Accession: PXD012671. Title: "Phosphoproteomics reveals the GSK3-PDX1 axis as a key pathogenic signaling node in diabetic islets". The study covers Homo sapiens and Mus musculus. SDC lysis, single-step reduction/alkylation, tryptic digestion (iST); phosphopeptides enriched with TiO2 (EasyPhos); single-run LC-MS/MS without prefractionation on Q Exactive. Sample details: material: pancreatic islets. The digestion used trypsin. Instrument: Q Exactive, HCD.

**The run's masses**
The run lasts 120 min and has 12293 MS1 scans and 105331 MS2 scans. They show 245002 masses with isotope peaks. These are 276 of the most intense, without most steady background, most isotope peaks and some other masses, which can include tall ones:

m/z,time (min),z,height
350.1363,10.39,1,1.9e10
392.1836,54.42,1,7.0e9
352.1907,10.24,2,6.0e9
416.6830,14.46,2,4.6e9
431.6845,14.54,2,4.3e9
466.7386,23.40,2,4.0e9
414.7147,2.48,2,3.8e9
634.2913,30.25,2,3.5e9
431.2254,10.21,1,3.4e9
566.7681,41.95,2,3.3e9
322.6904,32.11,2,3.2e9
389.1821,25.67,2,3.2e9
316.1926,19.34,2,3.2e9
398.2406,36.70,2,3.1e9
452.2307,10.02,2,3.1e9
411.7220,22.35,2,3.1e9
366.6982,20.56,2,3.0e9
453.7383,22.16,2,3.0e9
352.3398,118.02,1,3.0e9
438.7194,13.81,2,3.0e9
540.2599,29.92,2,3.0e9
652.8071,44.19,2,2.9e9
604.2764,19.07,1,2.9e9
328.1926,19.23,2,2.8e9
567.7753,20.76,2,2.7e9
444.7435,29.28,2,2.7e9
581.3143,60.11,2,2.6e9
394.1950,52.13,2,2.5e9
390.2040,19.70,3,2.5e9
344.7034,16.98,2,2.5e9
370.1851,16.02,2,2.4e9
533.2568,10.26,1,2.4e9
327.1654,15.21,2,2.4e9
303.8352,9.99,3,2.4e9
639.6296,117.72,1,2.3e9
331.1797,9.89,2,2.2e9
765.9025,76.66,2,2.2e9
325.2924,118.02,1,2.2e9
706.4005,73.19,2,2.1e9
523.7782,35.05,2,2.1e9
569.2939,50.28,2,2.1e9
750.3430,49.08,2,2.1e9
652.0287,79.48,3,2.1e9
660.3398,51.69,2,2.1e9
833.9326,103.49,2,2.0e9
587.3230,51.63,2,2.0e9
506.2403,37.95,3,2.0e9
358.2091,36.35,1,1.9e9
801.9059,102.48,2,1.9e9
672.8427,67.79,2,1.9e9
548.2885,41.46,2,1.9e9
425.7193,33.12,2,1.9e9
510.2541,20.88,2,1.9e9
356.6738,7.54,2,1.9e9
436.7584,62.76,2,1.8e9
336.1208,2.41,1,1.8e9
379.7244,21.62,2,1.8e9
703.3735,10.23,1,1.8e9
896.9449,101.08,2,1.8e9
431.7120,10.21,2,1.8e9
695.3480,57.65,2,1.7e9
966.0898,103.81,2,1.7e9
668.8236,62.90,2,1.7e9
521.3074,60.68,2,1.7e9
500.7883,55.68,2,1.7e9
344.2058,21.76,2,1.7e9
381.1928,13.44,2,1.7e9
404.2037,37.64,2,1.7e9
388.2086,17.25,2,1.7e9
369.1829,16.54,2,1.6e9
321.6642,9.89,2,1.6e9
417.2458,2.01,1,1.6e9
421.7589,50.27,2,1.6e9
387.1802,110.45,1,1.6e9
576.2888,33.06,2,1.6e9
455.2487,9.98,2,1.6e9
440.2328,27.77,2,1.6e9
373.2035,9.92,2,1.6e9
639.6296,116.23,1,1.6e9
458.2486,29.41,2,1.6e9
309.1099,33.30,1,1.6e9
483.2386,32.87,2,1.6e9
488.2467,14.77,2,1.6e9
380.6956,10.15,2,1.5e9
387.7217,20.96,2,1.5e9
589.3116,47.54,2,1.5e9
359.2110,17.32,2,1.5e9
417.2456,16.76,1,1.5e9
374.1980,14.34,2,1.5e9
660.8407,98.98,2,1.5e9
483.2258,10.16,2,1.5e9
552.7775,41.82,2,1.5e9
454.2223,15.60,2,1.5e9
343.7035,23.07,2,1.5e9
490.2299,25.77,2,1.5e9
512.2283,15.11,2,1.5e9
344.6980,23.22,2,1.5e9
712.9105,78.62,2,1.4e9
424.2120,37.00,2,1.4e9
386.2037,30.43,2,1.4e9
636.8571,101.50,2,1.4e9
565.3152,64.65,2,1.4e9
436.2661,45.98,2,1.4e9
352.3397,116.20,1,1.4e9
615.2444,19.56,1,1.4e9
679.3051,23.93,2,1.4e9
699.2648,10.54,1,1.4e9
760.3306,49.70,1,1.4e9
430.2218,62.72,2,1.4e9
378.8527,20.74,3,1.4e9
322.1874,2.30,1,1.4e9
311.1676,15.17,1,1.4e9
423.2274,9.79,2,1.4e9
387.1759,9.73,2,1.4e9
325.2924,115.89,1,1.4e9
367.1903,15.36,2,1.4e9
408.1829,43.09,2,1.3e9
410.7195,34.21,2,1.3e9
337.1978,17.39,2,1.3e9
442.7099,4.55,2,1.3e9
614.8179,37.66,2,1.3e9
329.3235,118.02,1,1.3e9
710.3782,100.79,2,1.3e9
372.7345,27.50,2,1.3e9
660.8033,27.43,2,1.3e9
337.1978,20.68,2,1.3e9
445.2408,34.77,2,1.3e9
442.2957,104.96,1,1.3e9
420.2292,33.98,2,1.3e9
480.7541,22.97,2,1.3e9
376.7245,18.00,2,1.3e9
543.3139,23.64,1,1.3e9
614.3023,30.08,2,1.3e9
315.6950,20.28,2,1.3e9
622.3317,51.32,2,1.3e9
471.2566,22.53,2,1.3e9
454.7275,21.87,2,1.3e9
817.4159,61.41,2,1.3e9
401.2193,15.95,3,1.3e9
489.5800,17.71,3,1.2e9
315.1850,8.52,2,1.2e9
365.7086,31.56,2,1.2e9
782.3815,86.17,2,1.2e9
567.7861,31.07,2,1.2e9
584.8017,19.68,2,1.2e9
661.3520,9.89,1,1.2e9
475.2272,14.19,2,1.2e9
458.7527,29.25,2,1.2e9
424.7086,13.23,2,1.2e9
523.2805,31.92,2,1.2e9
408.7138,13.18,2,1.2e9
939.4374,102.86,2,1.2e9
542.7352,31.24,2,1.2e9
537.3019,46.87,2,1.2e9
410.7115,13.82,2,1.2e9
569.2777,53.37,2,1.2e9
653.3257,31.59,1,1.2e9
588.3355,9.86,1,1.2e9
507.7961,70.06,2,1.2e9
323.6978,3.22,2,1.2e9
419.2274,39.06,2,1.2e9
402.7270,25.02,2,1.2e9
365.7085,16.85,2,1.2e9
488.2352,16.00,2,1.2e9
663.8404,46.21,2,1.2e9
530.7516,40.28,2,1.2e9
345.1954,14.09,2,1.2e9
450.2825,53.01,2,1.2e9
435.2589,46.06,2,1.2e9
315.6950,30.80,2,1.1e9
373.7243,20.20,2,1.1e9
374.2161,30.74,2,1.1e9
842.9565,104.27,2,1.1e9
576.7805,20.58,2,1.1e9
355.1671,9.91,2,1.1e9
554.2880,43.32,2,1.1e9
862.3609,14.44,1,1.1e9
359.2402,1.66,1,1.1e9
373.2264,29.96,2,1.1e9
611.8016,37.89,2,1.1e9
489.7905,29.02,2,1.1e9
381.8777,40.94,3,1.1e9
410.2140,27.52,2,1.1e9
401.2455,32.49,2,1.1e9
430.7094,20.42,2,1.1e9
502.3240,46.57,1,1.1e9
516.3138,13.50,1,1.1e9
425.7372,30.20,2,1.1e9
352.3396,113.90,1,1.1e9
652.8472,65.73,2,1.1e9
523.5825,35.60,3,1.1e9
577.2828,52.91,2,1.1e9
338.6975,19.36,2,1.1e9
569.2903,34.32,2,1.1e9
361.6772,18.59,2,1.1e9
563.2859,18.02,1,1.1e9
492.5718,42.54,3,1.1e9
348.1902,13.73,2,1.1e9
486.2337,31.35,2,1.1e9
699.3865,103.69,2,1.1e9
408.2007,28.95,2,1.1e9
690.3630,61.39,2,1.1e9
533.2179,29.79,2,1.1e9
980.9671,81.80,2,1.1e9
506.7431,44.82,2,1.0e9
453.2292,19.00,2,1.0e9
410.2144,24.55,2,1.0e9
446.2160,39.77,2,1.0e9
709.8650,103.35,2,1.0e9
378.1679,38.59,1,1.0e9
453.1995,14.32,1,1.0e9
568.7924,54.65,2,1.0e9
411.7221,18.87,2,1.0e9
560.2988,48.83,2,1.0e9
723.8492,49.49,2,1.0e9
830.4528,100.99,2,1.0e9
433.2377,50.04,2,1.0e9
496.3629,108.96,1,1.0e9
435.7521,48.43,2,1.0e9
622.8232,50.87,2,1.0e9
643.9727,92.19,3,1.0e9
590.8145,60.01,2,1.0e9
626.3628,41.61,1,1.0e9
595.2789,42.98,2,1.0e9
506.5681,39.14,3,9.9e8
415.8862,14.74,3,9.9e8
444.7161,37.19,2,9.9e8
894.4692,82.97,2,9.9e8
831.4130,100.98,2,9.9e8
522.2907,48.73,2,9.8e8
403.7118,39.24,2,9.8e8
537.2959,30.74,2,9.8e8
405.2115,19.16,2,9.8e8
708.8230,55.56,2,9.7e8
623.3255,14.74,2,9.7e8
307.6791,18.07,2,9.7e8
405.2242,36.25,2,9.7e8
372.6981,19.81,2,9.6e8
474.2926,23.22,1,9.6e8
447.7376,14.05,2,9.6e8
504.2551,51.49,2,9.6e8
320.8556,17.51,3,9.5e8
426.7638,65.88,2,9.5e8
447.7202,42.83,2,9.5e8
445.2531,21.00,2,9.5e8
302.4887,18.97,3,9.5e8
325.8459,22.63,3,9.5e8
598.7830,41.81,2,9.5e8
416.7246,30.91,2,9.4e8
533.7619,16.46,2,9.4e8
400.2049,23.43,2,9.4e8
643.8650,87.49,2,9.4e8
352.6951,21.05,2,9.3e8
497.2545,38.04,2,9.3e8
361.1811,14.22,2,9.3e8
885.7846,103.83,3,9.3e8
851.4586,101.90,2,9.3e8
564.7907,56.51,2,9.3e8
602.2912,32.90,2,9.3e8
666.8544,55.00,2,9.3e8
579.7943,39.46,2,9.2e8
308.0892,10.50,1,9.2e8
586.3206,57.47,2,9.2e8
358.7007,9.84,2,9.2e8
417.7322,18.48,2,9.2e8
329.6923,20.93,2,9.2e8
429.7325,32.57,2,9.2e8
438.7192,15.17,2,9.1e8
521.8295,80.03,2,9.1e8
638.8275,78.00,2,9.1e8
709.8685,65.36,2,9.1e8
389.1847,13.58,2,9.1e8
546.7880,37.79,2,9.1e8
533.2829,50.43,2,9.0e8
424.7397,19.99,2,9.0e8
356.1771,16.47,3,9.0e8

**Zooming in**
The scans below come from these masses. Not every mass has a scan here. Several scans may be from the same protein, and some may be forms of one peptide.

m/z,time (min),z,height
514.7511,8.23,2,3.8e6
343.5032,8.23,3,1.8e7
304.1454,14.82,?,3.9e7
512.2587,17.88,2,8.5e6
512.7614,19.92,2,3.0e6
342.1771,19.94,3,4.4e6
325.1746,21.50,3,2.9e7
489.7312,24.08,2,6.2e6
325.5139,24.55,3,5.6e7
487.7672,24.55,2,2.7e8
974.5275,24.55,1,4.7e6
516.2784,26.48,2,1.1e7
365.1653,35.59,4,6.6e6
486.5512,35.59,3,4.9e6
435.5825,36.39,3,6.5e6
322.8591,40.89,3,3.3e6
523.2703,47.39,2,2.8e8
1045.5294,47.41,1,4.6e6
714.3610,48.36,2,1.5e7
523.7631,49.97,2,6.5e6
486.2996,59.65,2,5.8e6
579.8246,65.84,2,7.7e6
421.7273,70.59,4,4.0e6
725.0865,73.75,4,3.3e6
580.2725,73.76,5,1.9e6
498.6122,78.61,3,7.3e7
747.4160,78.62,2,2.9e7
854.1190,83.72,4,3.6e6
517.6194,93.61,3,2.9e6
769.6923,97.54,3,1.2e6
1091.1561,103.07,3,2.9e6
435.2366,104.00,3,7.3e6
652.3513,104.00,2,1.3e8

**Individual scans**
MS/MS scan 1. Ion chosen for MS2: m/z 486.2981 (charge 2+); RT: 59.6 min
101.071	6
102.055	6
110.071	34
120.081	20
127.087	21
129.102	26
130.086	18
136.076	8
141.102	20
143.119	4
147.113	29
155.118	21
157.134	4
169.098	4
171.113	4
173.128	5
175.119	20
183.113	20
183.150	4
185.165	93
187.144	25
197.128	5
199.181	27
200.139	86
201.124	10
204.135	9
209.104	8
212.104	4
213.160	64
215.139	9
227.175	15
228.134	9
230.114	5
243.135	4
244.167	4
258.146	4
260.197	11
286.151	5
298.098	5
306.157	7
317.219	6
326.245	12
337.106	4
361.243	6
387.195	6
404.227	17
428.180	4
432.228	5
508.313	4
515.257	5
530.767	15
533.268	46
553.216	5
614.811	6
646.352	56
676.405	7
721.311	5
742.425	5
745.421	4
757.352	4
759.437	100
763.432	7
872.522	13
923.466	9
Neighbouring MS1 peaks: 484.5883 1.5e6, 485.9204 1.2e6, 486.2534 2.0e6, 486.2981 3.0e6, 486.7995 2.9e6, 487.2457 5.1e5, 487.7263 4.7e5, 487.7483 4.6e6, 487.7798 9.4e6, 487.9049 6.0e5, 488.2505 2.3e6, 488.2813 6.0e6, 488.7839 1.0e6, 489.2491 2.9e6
Assignment: VLLIETQR
Est. probability: 99%
Could also be: nothing close
From: Transmembrane protease serine 2 (TMPRSS2, O15393)
Fragment annotation:
101.07  Imm-Q
102.06  Imm-E
175.12  y(1)
185.17  a(2)
199.18  int LL-CO
212.10  int TQ-H2O
213.16  b(2)
215.14  int IE-CO
227.18  int LL
230.11  int TQ
243.14  int IE
286.15  y(2)-NH3
326.25  b(3)
387.20  y(3)-NH3
404.23  y(3)
515.26  y(4)-H2O
533.27  y(4)
646.35  y(5)
759.44  y(6)
872.52  y(7)

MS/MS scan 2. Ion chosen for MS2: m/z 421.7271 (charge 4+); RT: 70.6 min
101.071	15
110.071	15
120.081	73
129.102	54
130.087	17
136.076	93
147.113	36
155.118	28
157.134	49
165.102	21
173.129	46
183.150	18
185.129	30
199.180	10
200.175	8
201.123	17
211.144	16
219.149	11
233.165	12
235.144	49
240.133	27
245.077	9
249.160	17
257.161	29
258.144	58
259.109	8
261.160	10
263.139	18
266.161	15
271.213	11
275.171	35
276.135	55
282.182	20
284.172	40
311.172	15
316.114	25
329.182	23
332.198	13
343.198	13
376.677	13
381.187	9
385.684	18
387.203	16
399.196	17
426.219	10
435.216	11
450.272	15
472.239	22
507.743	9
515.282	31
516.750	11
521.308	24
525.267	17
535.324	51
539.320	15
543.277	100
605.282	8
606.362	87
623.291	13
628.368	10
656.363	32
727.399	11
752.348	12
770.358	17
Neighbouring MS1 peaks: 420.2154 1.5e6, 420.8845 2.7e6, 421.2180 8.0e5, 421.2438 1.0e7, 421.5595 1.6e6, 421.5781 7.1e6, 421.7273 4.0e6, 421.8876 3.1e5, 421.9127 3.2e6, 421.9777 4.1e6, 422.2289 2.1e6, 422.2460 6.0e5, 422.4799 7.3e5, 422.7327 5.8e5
Assignment: EKPLALYVFSHN[Deamidated]HK
Est. probability: 99%
Could also be: nothing close
From: Aldehyde dehydrogenase family 3 member A2 (ALDH3A2, P51648)
Fragment annotation:
110.07  Imm-H
120.08  Imm-F
129.10  y(1)-H2O
130.09  y(1)-NH3
136.08  Imm-Y
147.11  y(1)
240.13  b(2)-H2O
258.14  b(2)
261.16  b(5)-H2O²⁺
266.16  y(2)-H2O
282.18  int PLA
284.17  y(2)
376.68  y(6)-H2O²⁺
381.19  y(3)-H2O
385.68  y(6)²⁺
399.20  y(3)
435.22  y(7)²⁺
450.27  b(4)-H2O
507.74  y(8)-H2O²⁺
516.75  y(8)²⁺
521.31  b(5)-H2O
539.32  b(5)
605.28  y(5)-H2O
623.29  y(5)
752.35  y(6)-H2O
770.36  y(6)

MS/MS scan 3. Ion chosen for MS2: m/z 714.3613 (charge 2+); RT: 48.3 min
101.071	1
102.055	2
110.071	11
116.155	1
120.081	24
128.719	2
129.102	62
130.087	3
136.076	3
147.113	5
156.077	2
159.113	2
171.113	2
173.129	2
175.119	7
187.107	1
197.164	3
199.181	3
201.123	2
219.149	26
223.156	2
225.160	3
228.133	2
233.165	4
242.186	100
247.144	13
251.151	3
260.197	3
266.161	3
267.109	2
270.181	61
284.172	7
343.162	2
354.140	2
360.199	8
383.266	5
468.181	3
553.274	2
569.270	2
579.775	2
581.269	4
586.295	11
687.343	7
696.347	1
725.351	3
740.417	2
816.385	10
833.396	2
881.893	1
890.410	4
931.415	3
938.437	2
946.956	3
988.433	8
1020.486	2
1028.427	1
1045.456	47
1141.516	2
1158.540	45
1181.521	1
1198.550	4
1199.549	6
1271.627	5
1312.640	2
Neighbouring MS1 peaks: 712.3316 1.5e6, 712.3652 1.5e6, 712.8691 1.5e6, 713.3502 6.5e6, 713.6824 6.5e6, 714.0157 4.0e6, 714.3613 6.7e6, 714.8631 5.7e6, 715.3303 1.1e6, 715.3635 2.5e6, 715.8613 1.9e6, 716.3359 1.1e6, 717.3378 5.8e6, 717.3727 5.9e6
Assignment: [Carbamidomethyl]-VLIGGDETPEGQR
Est. probability: 80%
Could also be: other, 20%
From: UDP-glucose 6-dehydrogenase (UGDH, O60701), if the peptide is right
Fragment annotation:
101.07  Imm-Q
102.06  Imm-E
129.10  a(1)
171.11  int IG
175.12  y(1)
228.13  int IGG
242.19  a(2)
270.18  b(2)
343.16  int IGGD
360.20  y(3)
383.27  b(3)
569.27  y(5)-NH3
579.78  y(11)²⁺
586.30  y(5)
687.34  y(6)
816.39  y(7)
931.42  y(8)
988.43  y(9)
1028.43  y(10)-NH3
1045.46  y(10)
1141.52  y(11)-NH3
1158.54  y(11)
1271.63  y(12)

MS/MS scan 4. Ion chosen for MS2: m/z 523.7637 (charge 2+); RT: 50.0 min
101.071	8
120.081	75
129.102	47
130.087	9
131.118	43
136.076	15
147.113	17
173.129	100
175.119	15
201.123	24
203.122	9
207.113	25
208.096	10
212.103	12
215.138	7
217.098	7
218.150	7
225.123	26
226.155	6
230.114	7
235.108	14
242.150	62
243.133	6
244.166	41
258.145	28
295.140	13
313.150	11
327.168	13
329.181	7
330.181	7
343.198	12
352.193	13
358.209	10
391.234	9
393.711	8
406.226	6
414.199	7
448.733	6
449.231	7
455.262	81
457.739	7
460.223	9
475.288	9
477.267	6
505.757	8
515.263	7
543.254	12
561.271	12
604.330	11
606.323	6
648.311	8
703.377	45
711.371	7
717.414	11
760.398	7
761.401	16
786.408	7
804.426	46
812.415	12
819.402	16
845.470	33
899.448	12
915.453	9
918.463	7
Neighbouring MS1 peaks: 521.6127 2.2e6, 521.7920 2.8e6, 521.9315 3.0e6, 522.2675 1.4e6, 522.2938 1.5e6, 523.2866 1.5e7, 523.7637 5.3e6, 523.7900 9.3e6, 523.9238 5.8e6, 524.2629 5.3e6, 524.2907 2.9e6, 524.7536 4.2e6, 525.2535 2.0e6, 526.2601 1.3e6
Assignment: FSLQ[Deamidated]DPPNK
Est. probability: 95%
Could also be: nothing close
From: UDP-glucose 6-dehydrogenase (UGDH, O60701)
Fragment annotation:
120.08  Imm-F
129.10  y(1)-H2O
130.09  y(1)-NH3
147.11  y(1)
207.11  a(2)
217.10  b(2)-H2O
235.11  b(2)
330.18  b(3)-H2O
358.21  y(3)
455.26  y(4)
812.42  y(7)
899.45  y(8)

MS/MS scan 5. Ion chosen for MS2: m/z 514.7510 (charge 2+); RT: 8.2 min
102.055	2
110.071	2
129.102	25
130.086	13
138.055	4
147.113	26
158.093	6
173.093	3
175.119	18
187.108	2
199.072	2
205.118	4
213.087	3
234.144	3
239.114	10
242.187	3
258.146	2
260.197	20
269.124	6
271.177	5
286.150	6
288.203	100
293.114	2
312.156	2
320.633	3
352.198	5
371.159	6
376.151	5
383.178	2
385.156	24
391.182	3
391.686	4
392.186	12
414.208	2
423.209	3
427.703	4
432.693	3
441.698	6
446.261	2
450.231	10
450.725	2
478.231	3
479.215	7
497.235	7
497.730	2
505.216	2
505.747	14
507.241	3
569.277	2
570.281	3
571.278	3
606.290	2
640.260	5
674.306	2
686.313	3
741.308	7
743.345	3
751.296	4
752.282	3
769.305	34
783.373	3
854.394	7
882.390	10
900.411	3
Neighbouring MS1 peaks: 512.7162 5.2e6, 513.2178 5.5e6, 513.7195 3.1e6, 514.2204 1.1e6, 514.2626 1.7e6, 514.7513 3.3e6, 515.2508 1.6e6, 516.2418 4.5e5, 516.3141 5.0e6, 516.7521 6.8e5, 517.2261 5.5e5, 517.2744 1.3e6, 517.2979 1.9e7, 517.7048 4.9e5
Assignment: ERHC[Carbamidomethyl]GELK
Est. probability: 99%
Could also be: nothing close
From: Tumor protein D54 (TPD52L2, O43399)
Fragment annotation:
102.06  a(1)
110.07  Imm-H
129.10  y(1)-H2O
130.09  y(1)-NH3
147.11  y(1)
242.19  y(2)-H2O
260.20  y(2)
269.12  b(2)-NH3
286.15  b(2)
320.63  b(5)²⁺
376.15  b(6)-H2O²⁺
385.16  b(6)²⁺
423.21  b(3)
432.69  b(7)-H2O²⁺
441.70  b(7)²⁺
446.26  y(4)
450.23  y(7)²⁺
505.75  precursor-H2O²⁺
606.29  y(5)
640.26  b(5)
741.31  a(6)
743.35  y(6)
751.30  b(6)-H2O
752.28  b(6)-NH3
769.31  b(6)
854.39  a(7)
882.39  b(7)

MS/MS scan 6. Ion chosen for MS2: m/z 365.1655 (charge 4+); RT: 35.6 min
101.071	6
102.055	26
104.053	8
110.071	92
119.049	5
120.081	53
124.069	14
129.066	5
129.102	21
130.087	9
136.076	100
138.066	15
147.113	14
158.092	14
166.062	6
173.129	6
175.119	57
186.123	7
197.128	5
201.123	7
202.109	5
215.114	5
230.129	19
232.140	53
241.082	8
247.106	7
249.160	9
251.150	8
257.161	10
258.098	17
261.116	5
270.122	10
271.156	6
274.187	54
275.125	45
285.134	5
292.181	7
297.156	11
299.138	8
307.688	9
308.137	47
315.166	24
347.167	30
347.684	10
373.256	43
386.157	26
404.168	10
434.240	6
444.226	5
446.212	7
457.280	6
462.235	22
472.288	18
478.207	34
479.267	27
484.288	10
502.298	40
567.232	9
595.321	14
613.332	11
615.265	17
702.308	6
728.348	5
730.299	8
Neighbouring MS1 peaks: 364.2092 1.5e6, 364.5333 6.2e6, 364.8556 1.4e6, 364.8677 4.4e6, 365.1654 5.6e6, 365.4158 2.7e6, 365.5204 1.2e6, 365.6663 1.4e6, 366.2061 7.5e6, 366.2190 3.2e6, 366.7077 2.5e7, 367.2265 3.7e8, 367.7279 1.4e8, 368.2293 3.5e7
Assignment: HHEYYLHMDGR
Est. probability: 99%
Could also be: nothing close
From: ATP-binding cassette sub-family D member 3 (ABCD3, P28288)
Fragment annotation:
102.06  Imm-E
104.05  Imm-M
110.07  Imm-H
136.08  Imm-Y
138.07  b(2)²⁺
158.09  y(1)-NH3
175.12  y(1)
215.11  y(2)-NH3
232.14  y(2)
251.15  int LH
275.13  b(2)
308.14  y(5)²⁺
347.17  y(3)
386.16  b(3)-H2O
404.17  b(3)
446.21  y(7)²⁺
478.21  y(4)
567.23  b(4)
615.27  y(5)
728.35  y(6)
730.30  b(5)
Likely also present: KGEFQEVVR, 3+, precursor 364.53. Ions: b(2) 186.12, y(2) 274.19, b(3) 315.17, y(3) 373.26, b(4) 462.24, y(4) 502.30

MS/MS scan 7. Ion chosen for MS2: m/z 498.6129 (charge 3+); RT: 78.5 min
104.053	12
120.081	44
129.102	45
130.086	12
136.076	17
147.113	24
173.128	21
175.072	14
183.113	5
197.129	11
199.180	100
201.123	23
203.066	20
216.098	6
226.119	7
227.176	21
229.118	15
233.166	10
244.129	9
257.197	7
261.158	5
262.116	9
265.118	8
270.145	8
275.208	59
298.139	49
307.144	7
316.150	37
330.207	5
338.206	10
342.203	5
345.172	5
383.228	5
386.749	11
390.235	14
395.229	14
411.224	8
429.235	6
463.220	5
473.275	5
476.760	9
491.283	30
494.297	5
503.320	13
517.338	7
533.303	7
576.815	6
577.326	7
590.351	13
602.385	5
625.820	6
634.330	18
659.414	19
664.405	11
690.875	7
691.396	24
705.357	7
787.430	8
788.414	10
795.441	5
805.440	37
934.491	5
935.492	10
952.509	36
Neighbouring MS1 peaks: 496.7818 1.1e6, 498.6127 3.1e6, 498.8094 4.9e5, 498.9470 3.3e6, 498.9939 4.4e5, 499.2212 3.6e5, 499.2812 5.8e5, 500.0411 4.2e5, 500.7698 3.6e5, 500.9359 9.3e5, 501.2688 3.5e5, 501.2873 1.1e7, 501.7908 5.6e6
Assignment: IIDSLFNTVTDKK
Est. probability: 99%
Could also be: nothing close
From: UDP-glucose 6-dehydrogenase (UGDH, O60701)
Fragment annotation:
120.08  Imm-F
129.10  y(1)-H2O
130.09  y(1)-NH3
147.11  y(1)
173.13  int SL-CO
175.07  int DS-CO
183.11  int SL-H2O
199.18  a(2)
201.12  int SL
203.07  int DS
216.10  int NT
227.18  b(2)
229.12  int ID
233.17  int LF-CO
244.13  int DK
257.20  y(2)-H2O
261.16  int LF
275.21  y(2)
298.14  int IDS-H2O
316.15  int IDS
342.20  b(3)
390.24  y(3)
411.22  b(4)-H2O
429.24  b(4)
463.22  int DSLF
473.28  y(4)-H2O
476.76  y(8)²⁺
491.28  y(4)
533.30  y(9)²⁺
576.82  y(10)²⁺
590.35  y(5)
625.82  y(11)-NH3²⁺
634.33  y(11)²⁺
690.88  y(12)²⁺
691.40  y(6)
787.43  y(7)-H2O
788.41  y(7)-NH3
805.44  y(7)
934.49  y(8)-H2O
935.49  y(8)-NH3
952.51  y(8)

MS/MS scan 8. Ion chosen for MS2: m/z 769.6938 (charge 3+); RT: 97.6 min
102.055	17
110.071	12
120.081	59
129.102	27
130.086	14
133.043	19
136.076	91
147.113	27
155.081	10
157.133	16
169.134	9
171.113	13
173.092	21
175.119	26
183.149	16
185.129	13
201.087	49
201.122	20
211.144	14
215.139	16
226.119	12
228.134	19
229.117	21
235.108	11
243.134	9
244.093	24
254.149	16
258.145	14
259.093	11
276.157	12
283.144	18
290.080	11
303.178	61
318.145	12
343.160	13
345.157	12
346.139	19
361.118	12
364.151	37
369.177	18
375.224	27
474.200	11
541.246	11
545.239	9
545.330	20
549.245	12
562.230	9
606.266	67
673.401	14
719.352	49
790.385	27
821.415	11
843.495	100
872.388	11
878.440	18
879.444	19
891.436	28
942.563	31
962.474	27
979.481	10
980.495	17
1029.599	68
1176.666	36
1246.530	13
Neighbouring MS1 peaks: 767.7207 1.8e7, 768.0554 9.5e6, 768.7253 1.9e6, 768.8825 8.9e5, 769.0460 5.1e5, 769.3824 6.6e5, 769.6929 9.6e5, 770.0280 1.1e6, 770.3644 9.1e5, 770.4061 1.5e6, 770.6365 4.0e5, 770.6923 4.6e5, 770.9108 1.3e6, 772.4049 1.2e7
Assignment: ALC[Carbamidomethyl]EATGADVEEVATAIGMDQR
Est. probability: 99%
Could also be: nothing close
From: UDP-glucose 6-dehydrogenase (UGDH, O60701)
Fragment annotation:
102.06  Imm-E
133.04  Imm-C(cam)
157.13  a(2)
175.12  y(1)
185.13  b(2)
244.09  int GAD
303.18  y(2)
343.16  int GADV
345.16  b(3)
361.12  int C[Carbamidomethyl]EA
474.20  b(4)
545.24  b(5)
549.25  y(4)
606.27  y(5)
719.35  y(6)
790.39  y(7)
891.44  y(8)
962.47  y(9)
1246.53  b(12)

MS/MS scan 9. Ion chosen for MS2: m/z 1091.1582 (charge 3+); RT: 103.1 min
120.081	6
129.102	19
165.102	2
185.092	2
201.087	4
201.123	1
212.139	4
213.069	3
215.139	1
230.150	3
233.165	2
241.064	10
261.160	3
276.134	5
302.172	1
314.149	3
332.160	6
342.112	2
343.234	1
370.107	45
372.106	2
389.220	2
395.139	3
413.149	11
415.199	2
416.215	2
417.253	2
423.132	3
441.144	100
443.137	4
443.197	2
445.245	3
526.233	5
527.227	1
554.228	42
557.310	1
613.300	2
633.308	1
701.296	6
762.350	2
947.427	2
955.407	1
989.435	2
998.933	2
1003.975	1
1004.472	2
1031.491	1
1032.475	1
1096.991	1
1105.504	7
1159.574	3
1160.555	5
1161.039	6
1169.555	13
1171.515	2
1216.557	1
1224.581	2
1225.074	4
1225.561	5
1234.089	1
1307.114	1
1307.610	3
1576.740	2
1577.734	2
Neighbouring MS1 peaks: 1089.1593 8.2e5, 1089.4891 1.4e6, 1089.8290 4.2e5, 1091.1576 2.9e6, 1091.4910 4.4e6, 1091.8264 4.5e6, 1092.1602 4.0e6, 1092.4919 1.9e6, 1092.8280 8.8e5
Assignment: unknown

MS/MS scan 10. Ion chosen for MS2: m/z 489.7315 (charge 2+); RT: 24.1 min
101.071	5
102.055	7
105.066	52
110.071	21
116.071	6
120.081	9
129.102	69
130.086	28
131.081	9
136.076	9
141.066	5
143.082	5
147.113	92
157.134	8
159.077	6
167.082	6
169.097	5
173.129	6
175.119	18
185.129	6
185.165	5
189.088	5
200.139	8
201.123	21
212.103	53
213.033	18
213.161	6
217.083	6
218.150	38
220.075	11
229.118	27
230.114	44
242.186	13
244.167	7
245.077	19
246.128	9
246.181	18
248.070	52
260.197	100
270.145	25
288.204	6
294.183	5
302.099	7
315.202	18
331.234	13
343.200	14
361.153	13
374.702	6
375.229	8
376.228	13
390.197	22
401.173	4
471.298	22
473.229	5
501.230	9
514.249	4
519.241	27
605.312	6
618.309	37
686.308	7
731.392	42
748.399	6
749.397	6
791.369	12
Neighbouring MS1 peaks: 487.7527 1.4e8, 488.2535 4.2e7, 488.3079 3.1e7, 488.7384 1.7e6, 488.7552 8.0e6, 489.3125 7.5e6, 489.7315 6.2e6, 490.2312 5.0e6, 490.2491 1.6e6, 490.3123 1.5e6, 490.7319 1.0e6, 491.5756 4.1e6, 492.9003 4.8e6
Assignment: SC[Carbamidomethyl]LVEGDAK
Est. probability: 99%
Could also be: nothing close
From: Tyrosine-protein phosphatase non-receptor type 12 (PTPN12, Q05209)
Fragment annotation:
102.06  Imm-E
129.10  y(1)-H2O
130.09  y(1)-NH3
147.11  y(1)
200.14  y(2)-H2O
201.12  y(2)-NH3
218.15  y(2)
220.08  a(2)
248.07  b(2)
302.10  int EGD
361.15  b(3)
390.20  y(4)
501.23  y(5)-H2O
519.24  y(5)
618.31  y(6)
731.39  y(7)

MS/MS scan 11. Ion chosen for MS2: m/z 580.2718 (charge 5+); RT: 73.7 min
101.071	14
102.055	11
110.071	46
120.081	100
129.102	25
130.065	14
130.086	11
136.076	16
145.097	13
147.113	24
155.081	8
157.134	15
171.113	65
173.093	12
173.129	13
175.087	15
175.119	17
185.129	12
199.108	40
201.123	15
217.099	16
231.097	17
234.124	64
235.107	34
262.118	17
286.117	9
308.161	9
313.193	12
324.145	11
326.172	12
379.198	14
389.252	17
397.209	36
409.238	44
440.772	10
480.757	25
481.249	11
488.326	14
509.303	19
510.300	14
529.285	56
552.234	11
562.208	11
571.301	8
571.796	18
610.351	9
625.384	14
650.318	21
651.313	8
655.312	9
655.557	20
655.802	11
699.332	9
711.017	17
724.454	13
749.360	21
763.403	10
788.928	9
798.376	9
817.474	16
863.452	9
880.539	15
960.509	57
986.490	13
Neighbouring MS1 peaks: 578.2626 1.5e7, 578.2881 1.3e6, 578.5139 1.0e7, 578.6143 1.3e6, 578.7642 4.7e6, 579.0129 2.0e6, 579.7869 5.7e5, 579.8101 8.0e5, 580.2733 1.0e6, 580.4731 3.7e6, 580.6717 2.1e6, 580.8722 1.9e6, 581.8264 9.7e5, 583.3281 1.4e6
Assignment: NFQDFDC[Carbamidomethyl]QEHDIETTHGVVHVTIR
Est. probability: 99%
Could also be: nothing close
From: Protein NDRG3 (NDRG3, Q9UGV2)
Fragment annotation:
101.07  Imm-Q
102.06  Imm-E
110.07  Imm-H
120.08  Imm-F
175.12  y(1)
234.12  a(2)
262.12  b(2)
313.19  y(5)²⁺
389.25  y(3)
440.77  y(8)²⁺
488.33  y(4)
509.30  y(9)²⁺
610.35  y(11)²⁺
625.38  y(5)
711.02  y(18)³⁺
724.45  y(6)
749.36  y(19)³⁺
788.93  y(14)²⁺
798.38  y(20)³⁺
880.54  y(8)

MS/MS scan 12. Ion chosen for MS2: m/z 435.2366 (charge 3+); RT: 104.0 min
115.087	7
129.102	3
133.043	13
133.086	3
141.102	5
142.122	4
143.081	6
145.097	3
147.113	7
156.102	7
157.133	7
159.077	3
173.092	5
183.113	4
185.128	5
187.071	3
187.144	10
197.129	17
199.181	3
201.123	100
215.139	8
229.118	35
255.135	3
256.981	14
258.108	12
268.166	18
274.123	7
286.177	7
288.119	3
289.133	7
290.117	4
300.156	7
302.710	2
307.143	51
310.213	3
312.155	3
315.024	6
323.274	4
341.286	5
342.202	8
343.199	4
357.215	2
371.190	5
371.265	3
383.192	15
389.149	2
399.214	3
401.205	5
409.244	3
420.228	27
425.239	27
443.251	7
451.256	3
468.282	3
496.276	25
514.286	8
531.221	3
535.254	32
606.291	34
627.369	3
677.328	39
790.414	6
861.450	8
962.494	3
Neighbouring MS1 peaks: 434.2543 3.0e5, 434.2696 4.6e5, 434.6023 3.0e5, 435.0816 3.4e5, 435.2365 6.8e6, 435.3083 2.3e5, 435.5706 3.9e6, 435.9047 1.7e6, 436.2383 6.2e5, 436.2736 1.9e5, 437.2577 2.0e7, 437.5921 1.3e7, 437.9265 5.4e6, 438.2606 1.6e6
Assignment: DILTAIAADLC[Carbamidomethyl]K
Est. probability: 99%
Could also be: nothing close
From: Aldehyde dehydrogenase family 3 member A2 (ALDH3A2, P51648)
Fragment annotation:
115.09  int AA-CO
129.10  y(1)-H2O
133.04  Imm-C(cam)
143.08  int AA
145.10  int TA-CO
147.11  y(1)
157.13  int AI-CO
159.08  int AD-CO
173.09  int TA
185.13  int AI
187.07  int AD
187.14  int LT-CO
197.13  int LT-H2O
201.12  a(2)
215.14  int LT
229.12  b(2)
258.11  int AAD
268.17  int LTA-H2O
274.12  int LC[Carbamidomethyl]
286.18  int LTA
289.13  y(2)-H2O
290.12  y(2)-NH3
300.16  int ADL
307.14  y(2)
342.20  b(3)
357.22  int TAIA
371.19  int IAAD
389.15  int DLC[Carbamidomethyl]
420.23  y(3)
425.24  b(4)-H2O
443.25  b(4)
496.28  b(5)-H2O
514.29  b(5)
535.25  y(4)
606.29  y(5)
627.37  b(6)
677.33  y(6)
790.41  y(7)
861.45  y(8)
962.49  y(9)

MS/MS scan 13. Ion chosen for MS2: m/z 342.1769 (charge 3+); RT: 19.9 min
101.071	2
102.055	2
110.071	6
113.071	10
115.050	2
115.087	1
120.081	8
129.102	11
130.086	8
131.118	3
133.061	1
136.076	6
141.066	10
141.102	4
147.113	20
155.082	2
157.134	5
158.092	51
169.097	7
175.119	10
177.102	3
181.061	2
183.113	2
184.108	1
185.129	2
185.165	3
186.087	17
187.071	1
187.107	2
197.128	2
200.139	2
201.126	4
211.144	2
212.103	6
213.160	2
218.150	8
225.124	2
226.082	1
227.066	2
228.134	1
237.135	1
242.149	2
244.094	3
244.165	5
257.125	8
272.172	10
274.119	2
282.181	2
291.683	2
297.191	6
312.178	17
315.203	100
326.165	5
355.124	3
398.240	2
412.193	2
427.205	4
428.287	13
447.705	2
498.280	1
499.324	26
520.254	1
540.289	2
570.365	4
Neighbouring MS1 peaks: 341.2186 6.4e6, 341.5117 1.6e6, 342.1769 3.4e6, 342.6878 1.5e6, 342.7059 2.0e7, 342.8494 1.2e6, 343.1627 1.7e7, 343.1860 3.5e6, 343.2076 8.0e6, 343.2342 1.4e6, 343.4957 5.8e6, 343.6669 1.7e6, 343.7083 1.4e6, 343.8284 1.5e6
Assignment: LQDQLDHR
Est. probability: 85%
Could also be: EGGLQIHDR, 10%
More than one sequence is compatible with the scan.
From: Calcium release-activated calcium channel protein 1 (ORAI1, Q96D31)
Fragment annotation (first sequence):
101.07  Imm-Q
110.07  Imm-H
158.09  y(1)-NH3
175.12  y(1)
225.12  b(2)-NH3
242.15  b(2)
312.18  y(2)
326.17  y(5)-NH3²⁺
427.21  y(3)
447.71  y(7)-NH3²⁺
540.29  y(4)

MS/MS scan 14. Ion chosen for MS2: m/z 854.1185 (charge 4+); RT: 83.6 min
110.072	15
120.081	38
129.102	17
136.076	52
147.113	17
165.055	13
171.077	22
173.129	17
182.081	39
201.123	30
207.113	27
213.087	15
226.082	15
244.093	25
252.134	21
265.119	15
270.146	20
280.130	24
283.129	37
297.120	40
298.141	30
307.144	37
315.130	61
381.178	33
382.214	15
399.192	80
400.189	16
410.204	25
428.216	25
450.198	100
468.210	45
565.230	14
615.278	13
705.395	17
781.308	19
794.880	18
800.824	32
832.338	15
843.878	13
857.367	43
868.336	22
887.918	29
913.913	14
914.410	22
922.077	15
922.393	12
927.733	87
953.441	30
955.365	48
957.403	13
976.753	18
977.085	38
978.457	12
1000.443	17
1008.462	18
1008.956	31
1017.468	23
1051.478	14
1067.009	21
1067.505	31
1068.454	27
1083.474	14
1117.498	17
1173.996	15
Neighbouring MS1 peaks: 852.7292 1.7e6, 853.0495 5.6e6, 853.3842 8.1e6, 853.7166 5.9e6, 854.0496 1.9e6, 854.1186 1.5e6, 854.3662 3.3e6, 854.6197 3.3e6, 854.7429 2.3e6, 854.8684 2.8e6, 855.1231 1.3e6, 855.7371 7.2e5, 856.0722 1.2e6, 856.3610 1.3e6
Assignment: [Gln->pyro-Glu]-QSVTSFPDADAFHHQVHDDDLLSSSEEEC[Carbamidomethyl]K
Est. probability: 90%
Could also be: nothing close
From: Emerin (EMD, P50402)
Fragment annotation:
110.07  Imm-H
120.08  Imm-F
129.10  y(1)-H2O
147.11  y(1)
171.08  a(2)
270.15  a(3)
280.13  b(3)-H2O
298.14  b(3)
307.14  y(2)
381.18  b(4)-H2O
399.19  b(4)
468.21  b(5)-H2O
565.23  y(4)
615.28  b(6)-H2O
781.31  y(6)
832.34  y(14)²⁺
868.34  y(7)
927.73  y(24)³⁺
955.37  y(8)
976.75  y(25)³⁺
977.09  y(25)³⁺ 13C
1068.45  y(9)

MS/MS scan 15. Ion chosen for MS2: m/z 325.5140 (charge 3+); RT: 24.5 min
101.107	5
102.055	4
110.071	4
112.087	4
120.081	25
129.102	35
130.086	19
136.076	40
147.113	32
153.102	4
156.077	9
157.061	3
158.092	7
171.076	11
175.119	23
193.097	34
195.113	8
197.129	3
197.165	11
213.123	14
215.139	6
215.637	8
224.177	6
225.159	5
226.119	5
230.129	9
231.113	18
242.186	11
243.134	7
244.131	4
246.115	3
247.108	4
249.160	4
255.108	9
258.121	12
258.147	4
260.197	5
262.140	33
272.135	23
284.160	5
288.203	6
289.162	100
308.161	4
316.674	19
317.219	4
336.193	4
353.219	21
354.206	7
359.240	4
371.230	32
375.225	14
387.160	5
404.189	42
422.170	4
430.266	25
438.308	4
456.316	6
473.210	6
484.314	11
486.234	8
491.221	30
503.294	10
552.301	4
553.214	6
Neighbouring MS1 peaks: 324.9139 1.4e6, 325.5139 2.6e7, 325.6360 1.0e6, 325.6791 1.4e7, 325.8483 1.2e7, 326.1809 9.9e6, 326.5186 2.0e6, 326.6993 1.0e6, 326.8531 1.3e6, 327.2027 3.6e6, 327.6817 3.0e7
Assignment: KLELSDNR
Est. probability: 99%
Could also be: nothing close
From: Acidic leucine-rich nuclear phosphoprotein 32 family member A (ANP32A, P39687)
Fragment annotation:
101.11  a(1)
102.06  Imm-E
112.09  Imm-R-NH3
158.09  y(1)-NH3
175.12  y(1)
224.18  b(2)-H2O
225.16  b(2)-NH3
242.19  b(2)
246.12  y(4)²⁺
272.14  y(2)-NH3
289.16  y(2)
353.22  b(3)-H2O
354.21  b(3)-NH3
371.23  b(3)
387.16  y(3)-NH3
404.19  y(3)
456.32  a(4)
473.21  y(4)-H2O
484.31  b(4)
491.22  y(4)

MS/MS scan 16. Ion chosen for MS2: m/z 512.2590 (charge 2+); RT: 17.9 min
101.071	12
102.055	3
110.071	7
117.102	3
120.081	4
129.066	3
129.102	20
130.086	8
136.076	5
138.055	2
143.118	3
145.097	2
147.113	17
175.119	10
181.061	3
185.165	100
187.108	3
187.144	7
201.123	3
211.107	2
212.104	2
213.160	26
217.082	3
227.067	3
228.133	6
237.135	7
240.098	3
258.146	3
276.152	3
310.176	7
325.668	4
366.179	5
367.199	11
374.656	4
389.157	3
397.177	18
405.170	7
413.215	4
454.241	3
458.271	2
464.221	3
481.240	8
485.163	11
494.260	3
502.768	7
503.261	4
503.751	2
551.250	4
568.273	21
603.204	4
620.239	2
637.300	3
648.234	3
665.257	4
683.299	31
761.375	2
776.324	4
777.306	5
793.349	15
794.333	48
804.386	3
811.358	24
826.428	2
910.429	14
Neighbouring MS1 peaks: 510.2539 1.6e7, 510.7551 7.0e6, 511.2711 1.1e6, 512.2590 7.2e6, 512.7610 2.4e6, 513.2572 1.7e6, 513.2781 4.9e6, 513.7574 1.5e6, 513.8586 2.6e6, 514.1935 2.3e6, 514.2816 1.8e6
Assignment: IVQN[Deamidated]SNGYK
Est. probability: 99%
Could also be: nothing close
From: UDP-glucose 6-dehydrogenase (UGDH, O60701)
Fragment annotation:
101.07  Imm-Q
129.10  y(1)-H2O
130.09  y(1)-NH3
136.08  Imm-Y
147.11  y(1)
185.17  a(2)
213.16  b(2)
228.13  int VQ
310.18  y(2)
367.20  y(3)
397.18  y(7)-H2O²⁺
481.24  y(4)
503.75  precursor-NH3²⁺
551.25  y(5)-NH3
568.27  y(5)
683.30  y(6)
793.35  y(7)-H2O
794.33  y(7)-NH3
811.36  y(7)
910.43  y(8)

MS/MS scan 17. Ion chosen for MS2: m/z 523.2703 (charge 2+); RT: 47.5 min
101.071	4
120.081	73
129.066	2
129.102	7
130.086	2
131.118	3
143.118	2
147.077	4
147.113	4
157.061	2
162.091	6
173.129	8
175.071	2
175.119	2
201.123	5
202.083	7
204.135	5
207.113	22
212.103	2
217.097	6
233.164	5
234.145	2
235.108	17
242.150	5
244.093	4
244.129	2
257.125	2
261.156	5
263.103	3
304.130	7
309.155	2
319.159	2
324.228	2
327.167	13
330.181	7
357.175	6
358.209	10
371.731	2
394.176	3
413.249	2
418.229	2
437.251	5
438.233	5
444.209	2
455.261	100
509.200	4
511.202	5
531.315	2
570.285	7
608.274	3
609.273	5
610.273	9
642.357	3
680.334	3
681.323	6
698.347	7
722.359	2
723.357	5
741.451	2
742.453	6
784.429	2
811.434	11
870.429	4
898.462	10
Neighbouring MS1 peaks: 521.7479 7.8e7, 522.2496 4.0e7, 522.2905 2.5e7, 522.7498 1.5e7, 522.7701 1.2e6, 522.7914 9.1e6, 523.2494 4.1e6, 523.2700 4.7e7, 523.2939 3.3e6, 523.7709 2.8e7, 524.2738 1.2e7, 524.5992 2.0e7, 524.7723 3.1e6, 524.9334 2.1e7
Compared with scan 4, the neutral mass is about 0.99 Da lighter. Shared peaks include scan 4's b(2), y(1), y(3) and y(4). Shifted by that mass: that scan's y(7) to 811.43, y(8) to 898.46.
Assignment: FSLQDPPNK
Est. probability: 99%
Could also be: nothing close
From: UDP-glucose 6-dehydrogenase (UGDH, O60701)
Fragment annotation:
101.07  Imm-Q
120.08  Imm-F
129.10  y(1)-H2O
130.09  y(1)-NH3
147.11  y(1)
173.13  int SL-CO
201.12  int SL
207.11  a(2)
212.10  int PN
217.10  b(2)-H2O
235.11  b(2)
242.15  int LQ
244.09  int QD
244.13  y(2)-NH3
261.16  y(2)
309.16  int PPN
330.18  b(3)-H2O
357.18  int LQD
358.21  y(3)
437.25  y(4)-H2O
438.23  y(4)-NH3
444.21  int SLQD
455.26  y(4)
570.29  y(5)
680.33  y(6)-H2O
681.32  y(6)-NH3
698.35  y(6)
811.43  y(7)
898.46  y(8)
Likely also present: SNTPILVDGK, 2+, precursor 522.29. Ions: b(2) 202.08, y(2) 204.14, y(3) 319.16, y(4) 418.23, y(5) 531.32, y(7) 741.45

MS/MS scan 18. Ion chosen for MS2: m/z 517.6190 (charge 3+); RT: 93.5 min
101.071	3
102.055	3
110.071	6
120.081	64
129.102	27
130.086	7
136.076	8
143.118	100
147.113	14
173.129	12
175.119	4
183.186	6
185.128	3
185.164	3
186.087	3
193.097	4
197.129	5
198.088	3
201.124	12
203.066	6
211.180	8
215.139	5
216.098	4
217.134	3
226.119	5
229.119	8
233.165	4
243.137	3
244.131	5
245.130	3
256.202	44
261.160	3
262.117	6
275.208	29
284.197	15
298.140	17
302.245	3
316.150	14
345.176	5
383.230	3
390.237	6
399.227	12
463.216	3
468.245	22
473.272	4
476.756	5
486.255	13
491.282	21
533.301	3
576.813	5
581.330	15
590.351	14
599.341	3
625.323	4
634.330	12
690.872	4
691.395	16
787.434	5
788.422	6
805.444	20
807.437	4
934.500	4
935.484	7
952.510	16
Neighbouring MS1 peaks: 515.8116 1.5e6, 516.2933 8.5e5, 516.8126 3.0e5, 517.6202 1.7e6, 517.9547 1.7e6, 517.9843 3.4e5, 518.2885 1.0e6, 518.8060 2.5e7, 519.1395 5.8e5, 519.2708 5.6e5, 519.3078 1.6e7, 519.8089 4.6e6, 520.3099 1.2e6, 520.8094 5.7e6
Against scan 7, this peptide measures about 57.02 Da heavier. The peaks in common include that scan's y(6), y(7), y(8), y(8)²⁺, y(9)²⁺, y(10)²⁺, y(11)²⁺ and y(12)²⁺. Shifted by that mass: scan 7's b(2) to 284.20, b(3) to 399.23, b(4) to 486.26.
Assignment: [Carbamidomethyl]-IIDSLFNTVTDKK
Est. probability: 90%
Could also be: nothing close
From: UDP-glucose 6-dehydrogenase (UGDH, O60701)
Fragment annotation:
120.08  Imm-F
129.10  y(1)-H2O
130.09  y(1)-NH3
143.12  a(1)
147.11  y(1)
173.13  int SL-CO
198.09  int NT-H2O
201.12  int SL
203.07  int DS
216.10  int NT
229.12  int ID
233.17  int LF-CO
244.13  int DK
256.20  a(2)
261.16  int LF
262.12  int FN
275.21  y(2)
284.20  b(2)
298.14  int IDS-H2O
316.15  int IDS
345.18  int TDK
390.24  y(3)
399.23  b(3)
463.22  int DSLF
468.25  b(4)-H2O
473.27  y(4)-H2O
476.76  y(8)²⁺
486.26  b(4)
491.28  y(4)
533.30  y(9)²⁺
576.81  y(10)²⁺
581.33  b(5)-H2O
590.35  y(5)
599.34  b(5)
625.32  y(11)-H2O²⁺
634.33  y(11)²⁺
690.87  y(12)²⁺
691.40  y(6)
787.43  y(7)-H2O
788.42  y(7)-NH3
805.44  y(7)
934.50  y(8)-H2O
935.48  y(8)-NH3
952.51  y(8)

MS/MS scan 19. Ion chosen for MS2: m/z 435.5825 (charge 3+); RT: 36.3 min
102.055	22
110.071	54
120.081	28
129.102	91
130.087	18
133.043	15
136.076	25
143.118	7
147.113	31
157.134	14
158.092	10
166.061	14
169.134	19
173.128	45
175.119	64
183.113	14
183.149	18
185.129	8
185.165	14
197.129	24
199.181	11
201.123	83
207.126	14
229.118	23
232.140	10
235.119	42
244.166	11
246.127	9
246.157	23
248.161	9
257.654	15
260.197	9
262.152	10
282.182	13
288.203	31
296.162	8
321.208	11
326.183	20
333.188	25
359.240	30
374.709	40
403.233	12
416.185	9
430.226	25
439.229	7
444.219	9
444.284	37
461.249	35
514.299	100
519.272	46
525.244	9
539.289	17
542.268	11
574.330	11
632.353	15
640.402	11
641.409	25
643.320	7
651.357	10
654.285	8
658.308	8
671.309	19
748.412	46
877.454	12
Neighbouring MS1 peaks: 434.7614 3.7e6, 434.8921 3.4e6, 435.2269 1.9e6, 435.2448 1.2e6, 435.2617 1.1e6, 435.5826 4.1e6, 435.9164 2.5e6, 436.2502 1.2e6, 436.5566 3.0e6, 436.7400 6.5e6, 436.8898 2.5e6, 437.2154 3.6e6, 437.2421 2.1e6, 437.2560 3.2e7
Assignment: KVTVEPHPELR
Est. probability: 99%
Could also be: nothing close
From: Iron-sulfur cluster assembly factor IBA57, mitochondrial (IBA57, Q5T440)
Fragment annotation:
102.06  Imm-E
110.07  Imm-H
158.09  y(1)-NH3
175.12  y(1)
257.65  y(4)²⁺
288.20  y(2)
326.18  y(5)²⁺
374.71  y(6)²⁺
430.23  y(7)-H2O²⁺
439.23  y(7)²⁺
514.30  y(4)
539.29  y(9)²⁺
651.36  y(5)
748.41  y(6)
877.45  y(7)
Likely also present: QRQEELC[Carbamidomethyl]LAR, 3+, precursor 434.89. Ions: y(2) 246.16, y(3) 359.24, y(4) 519.27, b(4) 542.27, y(5) 632.35, b(5) 671.31

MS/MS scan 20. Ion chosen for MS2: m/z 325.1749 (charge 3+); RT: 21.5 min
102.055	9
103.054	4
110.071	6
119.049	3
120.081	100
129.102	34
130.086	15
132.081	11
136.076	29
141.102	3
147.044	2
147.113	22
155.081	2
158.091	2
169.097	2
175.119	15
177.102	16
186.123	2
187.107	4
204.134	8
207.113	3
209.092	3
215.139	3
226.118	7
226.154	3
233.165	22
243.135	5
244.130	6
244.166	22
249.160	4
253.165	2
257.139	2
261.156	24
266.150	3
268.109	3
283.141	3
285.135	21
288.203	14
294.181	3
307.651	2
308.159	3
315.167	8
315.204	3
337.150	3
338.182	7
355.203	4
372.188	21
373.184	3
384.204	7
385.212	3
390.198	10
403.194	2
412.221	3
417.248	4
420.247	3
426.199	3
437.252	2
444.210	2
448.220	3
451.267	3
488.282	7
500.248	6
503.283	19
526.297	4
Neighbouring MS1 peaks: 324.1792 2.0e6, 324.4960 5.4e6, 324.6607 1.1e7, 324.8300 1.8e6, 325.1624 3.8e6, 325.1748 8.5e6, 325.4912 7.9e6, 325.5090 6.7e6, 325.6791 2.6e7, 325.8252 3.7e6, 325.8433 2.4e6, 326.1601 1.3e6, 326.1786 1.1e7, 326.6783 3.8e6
Assignment: DSKRQDPK
Est. probability: 30%
Could also be: AAQTQNRGK, 10%; other, 60%
More than one sequence is compatible with the scan.
Fragment annotation (first sequence):
129.10  y(1)-H2O
130.09  y(1)-NH3
147.11  y(1)
226.15  y(2)-H2O
244.13  b(4)²⁺
244.17  y(2)
308.16  b(5)²⁺

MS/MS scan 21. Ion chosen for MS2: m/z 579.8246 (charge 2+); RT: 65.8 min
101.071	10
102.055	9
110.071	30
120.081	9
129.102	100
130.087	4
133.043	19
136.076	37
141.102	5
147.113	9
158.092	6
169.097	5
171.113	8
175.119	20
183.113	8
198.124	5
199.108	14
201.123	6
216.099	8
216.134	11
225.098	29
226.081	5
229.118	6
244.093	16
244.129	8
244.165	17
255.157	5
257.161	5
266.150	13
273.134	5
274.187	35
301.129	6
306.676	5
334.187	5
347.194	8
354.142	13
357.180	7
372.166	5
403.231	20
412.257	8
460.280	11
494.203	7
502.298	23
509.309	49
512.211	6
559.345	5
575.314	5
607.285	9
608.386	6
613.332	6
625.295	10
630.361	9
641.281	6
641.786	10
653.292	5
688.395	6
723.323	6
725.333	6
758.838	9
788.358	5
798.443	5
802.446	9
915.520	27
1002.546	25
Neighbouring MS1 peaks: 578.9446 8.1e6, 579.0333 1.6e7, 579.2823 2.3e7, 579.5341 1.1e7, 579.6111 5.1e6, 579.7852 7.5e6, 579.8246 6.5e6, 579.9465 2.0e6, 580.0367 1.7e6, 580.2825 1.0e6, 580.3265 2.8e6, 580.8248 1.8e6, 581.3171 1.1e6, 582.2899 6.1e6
Assignment: [Carbamidomethyl]-VSGGLEVLAEK
Est. probability: 85%
Could also be: other, 15%
From: Acidic leucine-rich nuclear phosphoprotein 32 family member A (ANP32A, P39687) (or a close relative)
Fragment annotation:
102.06  Imm-E
129.10  a(1)
130.09  y(1)-NH3
147.11  y(1)
216.13  a(2)
244.13  b(2)
347.19  y(3)
357.18  int GGLE
460.28  y(4)
559.35  y(5)
688.40  y(6)
915.52  y(9)
1002.55  y(10)

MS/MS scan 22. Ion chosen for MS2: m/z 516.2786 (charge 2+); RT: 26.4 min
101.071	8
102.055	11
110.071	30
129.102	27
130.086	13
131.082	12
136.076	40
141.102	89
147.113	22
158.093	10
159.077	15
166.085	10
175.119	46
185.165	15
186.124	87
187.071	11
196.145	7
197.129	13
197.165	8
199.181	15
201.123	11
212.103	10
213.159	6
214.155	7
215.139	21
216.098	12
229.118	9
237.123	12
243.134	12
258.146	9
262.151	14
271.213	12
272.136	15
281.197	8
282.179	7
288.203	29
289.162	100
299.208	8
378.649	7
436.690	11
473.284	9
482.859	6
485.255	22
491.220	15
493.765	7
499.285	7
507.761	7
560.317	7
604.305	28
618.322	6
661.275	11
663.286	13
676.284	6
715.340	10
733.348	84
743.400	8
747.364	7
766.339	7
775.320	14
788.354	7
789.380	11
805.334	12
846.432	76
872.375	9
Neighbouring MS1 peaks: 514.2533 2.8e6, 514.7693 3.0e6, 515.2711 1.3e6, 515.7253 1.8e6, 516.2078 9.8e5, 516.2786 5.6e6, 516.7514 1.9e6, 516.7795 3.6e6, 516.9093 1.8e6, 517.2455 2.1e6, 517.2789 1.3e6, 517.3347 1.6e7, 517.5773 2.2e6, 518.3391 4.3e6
Relative to scan 15, this peptide measures about 57.02 Da heavier. Shared peaks include that scan's y(1), y(2) and y(4). Shifted by that mass: that scan's b(2) to 299.21.
Assignment: [Carbamidomethyl]-KLELSDNR
Est. probability: 90%
Could also be: nothing close
From: Acidic leucine-rich nuclear phosphoprotein 32 family member A (ANP32A, P39687)
Fragment annotation:
102.06  Imm-E
158.09  y(1)-NH3
175.12  y(1)
186.12  b(1)
201.12  int LS
215.14  int LE-CO
243.13  int LE
271.21  a(2)
272.14  y(2)-NH3
281.20  b(2)-H2O
282.18  b(2)-NH3
289.16  y(2)
299.21  b(2)
491.22  y(4)
507.76  precursor-NH3²⁺
604.31  y(5)
715.34  y(6)-H2O
733.35  y(6)
743.40  b(6)
846.43  y(7)

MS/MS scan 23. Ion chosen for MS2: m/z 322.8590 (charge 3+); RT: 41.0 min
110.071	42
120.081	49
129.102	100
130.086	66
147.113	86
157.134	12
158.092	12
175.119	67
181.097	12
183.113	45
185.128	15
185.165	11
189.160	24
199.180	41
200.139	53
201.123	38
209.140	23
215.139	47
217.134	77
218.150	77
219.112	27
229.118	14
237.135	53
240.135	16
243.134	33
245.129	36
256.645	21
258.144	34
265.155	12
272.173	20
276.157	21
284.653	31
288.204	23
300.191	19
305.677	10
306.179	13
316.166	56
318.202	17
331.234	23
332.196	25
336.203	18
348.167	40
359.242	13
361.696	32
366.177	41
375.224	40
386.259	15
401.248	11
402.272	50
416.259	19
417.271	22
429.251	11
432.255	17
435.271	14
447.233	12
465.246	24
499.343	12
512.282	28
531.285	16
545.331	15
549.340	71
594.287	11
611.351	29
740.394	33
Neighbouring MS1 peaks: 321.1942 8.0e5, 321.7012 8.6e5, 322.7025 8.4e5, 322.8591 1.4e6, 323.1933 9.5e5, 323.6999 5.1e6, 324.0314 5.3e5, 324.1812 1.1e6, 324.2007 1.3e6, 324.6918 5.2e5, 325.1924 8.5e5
Assignment: IIEVHVEK
Est. probability: 50%
Could also be: ILEVHIDK, 50%
More than one sequence is compatible with the scan.
From: DnaJ homolog subfamily A member 4 (DNAJA4, Q8WW22), if the peptide is right
Fragment annotation (first sequence):
110.07  Imm-H
129.10  y(1)-H2O
130.09  y(1)-NH3
147.11  y(1)
199.18  a(2)
256.65  y(4)²⁺
258.14  y(2)-H2O
276.16  y(2)
306.18  y(5)²⁺
336.20  int VHV
348.17  int EVH-H2O
361.70  y(6)-H2O²⁺
366.18  int EVH
375.22  y(3)
465.25  int EVHV
512.28  y(4)
611.35  y(5)
740.39  y(6)

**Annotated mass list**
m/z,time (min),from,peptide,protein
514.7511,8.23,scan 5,ERHC[Carbamidomethyl]GELK,TPD52L2
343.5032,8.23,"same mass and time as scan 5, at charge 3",ERHC[Carbamidomethyl]GELK,TPD52L2
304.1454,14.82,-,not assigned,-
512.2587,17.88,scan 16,IVQN[Deamidated]SNGYK,UGDH
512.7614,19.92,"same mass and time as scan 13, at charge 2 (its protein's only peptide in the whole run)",LQDQLDHR,ORAI1 (rests on one peptide)
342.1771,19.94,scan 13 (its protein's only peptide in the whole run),LQDQLDHR,ORAI1 (rests on one peptide)
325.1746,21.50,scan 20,DSKRQDPK (only a guess),-
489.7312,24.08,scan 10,SC[Carbamidomethyl]LVEGDAK,PTPN12
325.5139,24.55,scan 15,KLELSDNR,ANP32A
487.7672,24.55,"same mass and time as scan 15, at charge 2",KLELSDNR,ANP32A
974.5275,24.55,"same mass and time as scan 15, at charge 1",KLELSDNR,ANP32A
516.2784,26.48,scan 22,[Carbamidomethyl]-KLELSDNR,ANP32A
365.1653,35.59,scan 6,HHEYYLHMDGR,ABCD3
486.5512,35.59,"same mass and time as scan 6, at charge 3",HHEYYLHMDGR,ABCD3
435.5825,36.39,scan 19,KVTVEPHPELR,IBA57
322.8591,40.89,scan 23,IIEVHVEK (uncertain),"DNAJA4, if the peptide is right"
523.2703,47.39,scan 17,FSLQDPPNK,UGDH
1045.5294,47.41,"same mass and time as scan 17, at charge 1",FSLQDPPNK,UGDH
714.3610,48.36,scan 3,[Carbamidomethyl]-VLIGGDETPEGQR (uncertain),"UGDH, if the peptide is right"
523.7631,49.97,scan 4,FSLQ[Deamidated]DPPNK,UGDH
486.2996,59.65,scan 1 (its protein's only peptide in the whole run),VLLIETQR,TMPRSS2 (rests on one peptide)
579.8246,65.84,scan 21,[Carbamidomethyl]-VSGGLEVLAEK,ANP32A (or a close relative)
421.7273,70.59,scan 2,EKPLALYVFSHN[Deamidated]HK,ALDH3A2
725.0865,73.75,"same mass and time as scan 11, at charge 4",NFQDFDC[Carbamidomethyl]QEHDIETTHGVVHVTIR,NDRG3
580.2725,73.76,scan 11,NFQDFDC[Carbamidomethyl]QEHDIETTHGVVHVTIR,NDRG3
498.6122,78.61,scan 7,IIDSLFNTVTDKK,UGDH
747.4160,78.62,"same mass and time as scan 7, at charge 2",IIDSLFNTVTDKK,UGDH
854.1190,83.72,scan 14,[Gln->pyro-Glu]-QSVTSFPDADAFHHQVHDDDLLSSSEEEC[Carbamidomethyl]K,EMD
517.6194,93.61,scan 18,[Carbamidomethyl]-IIDSLFNTVTDKK,UGDH
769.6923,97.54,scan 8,ALC[Carbamidomethyl]EATGADVEEVATAIGMDQR,UGDH
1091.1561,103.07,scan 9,not assigned,-
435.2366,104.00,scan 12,DILTAIAADLC[Carbamidomethyl]K,ALDH3A2
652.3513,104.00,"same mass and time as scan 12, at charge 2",DILTAIAADLC[Carbamidomethyl]K,ALDH3A2

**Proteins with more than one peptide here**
- Scans 2 and 12: 2 peptides of Aldehyde dehydrogenase family 3 member A2 (ALDH3A2, P51648). These scans cover residues 40-51 and 356-369 of its 485 residues.
- Scans 4, 7, 8, 16, 17 and 18: 4 peptides of UDP-glucose 6-dehydrogenase (UGDH, O60701). These scans cover residues 116-124, 239-260, 318-330 and 482-490 of its 494 residues. Scan 3 may belong here too.
- Scans 15, 21 and 22: 2 peptides of Acidic leucine-rich nuclear phosphoprotein 32 family member A (ANP32A, P39687). These scans cover residues 68-86 of its 249 residues. 1 of the peptides could also come from a close relative.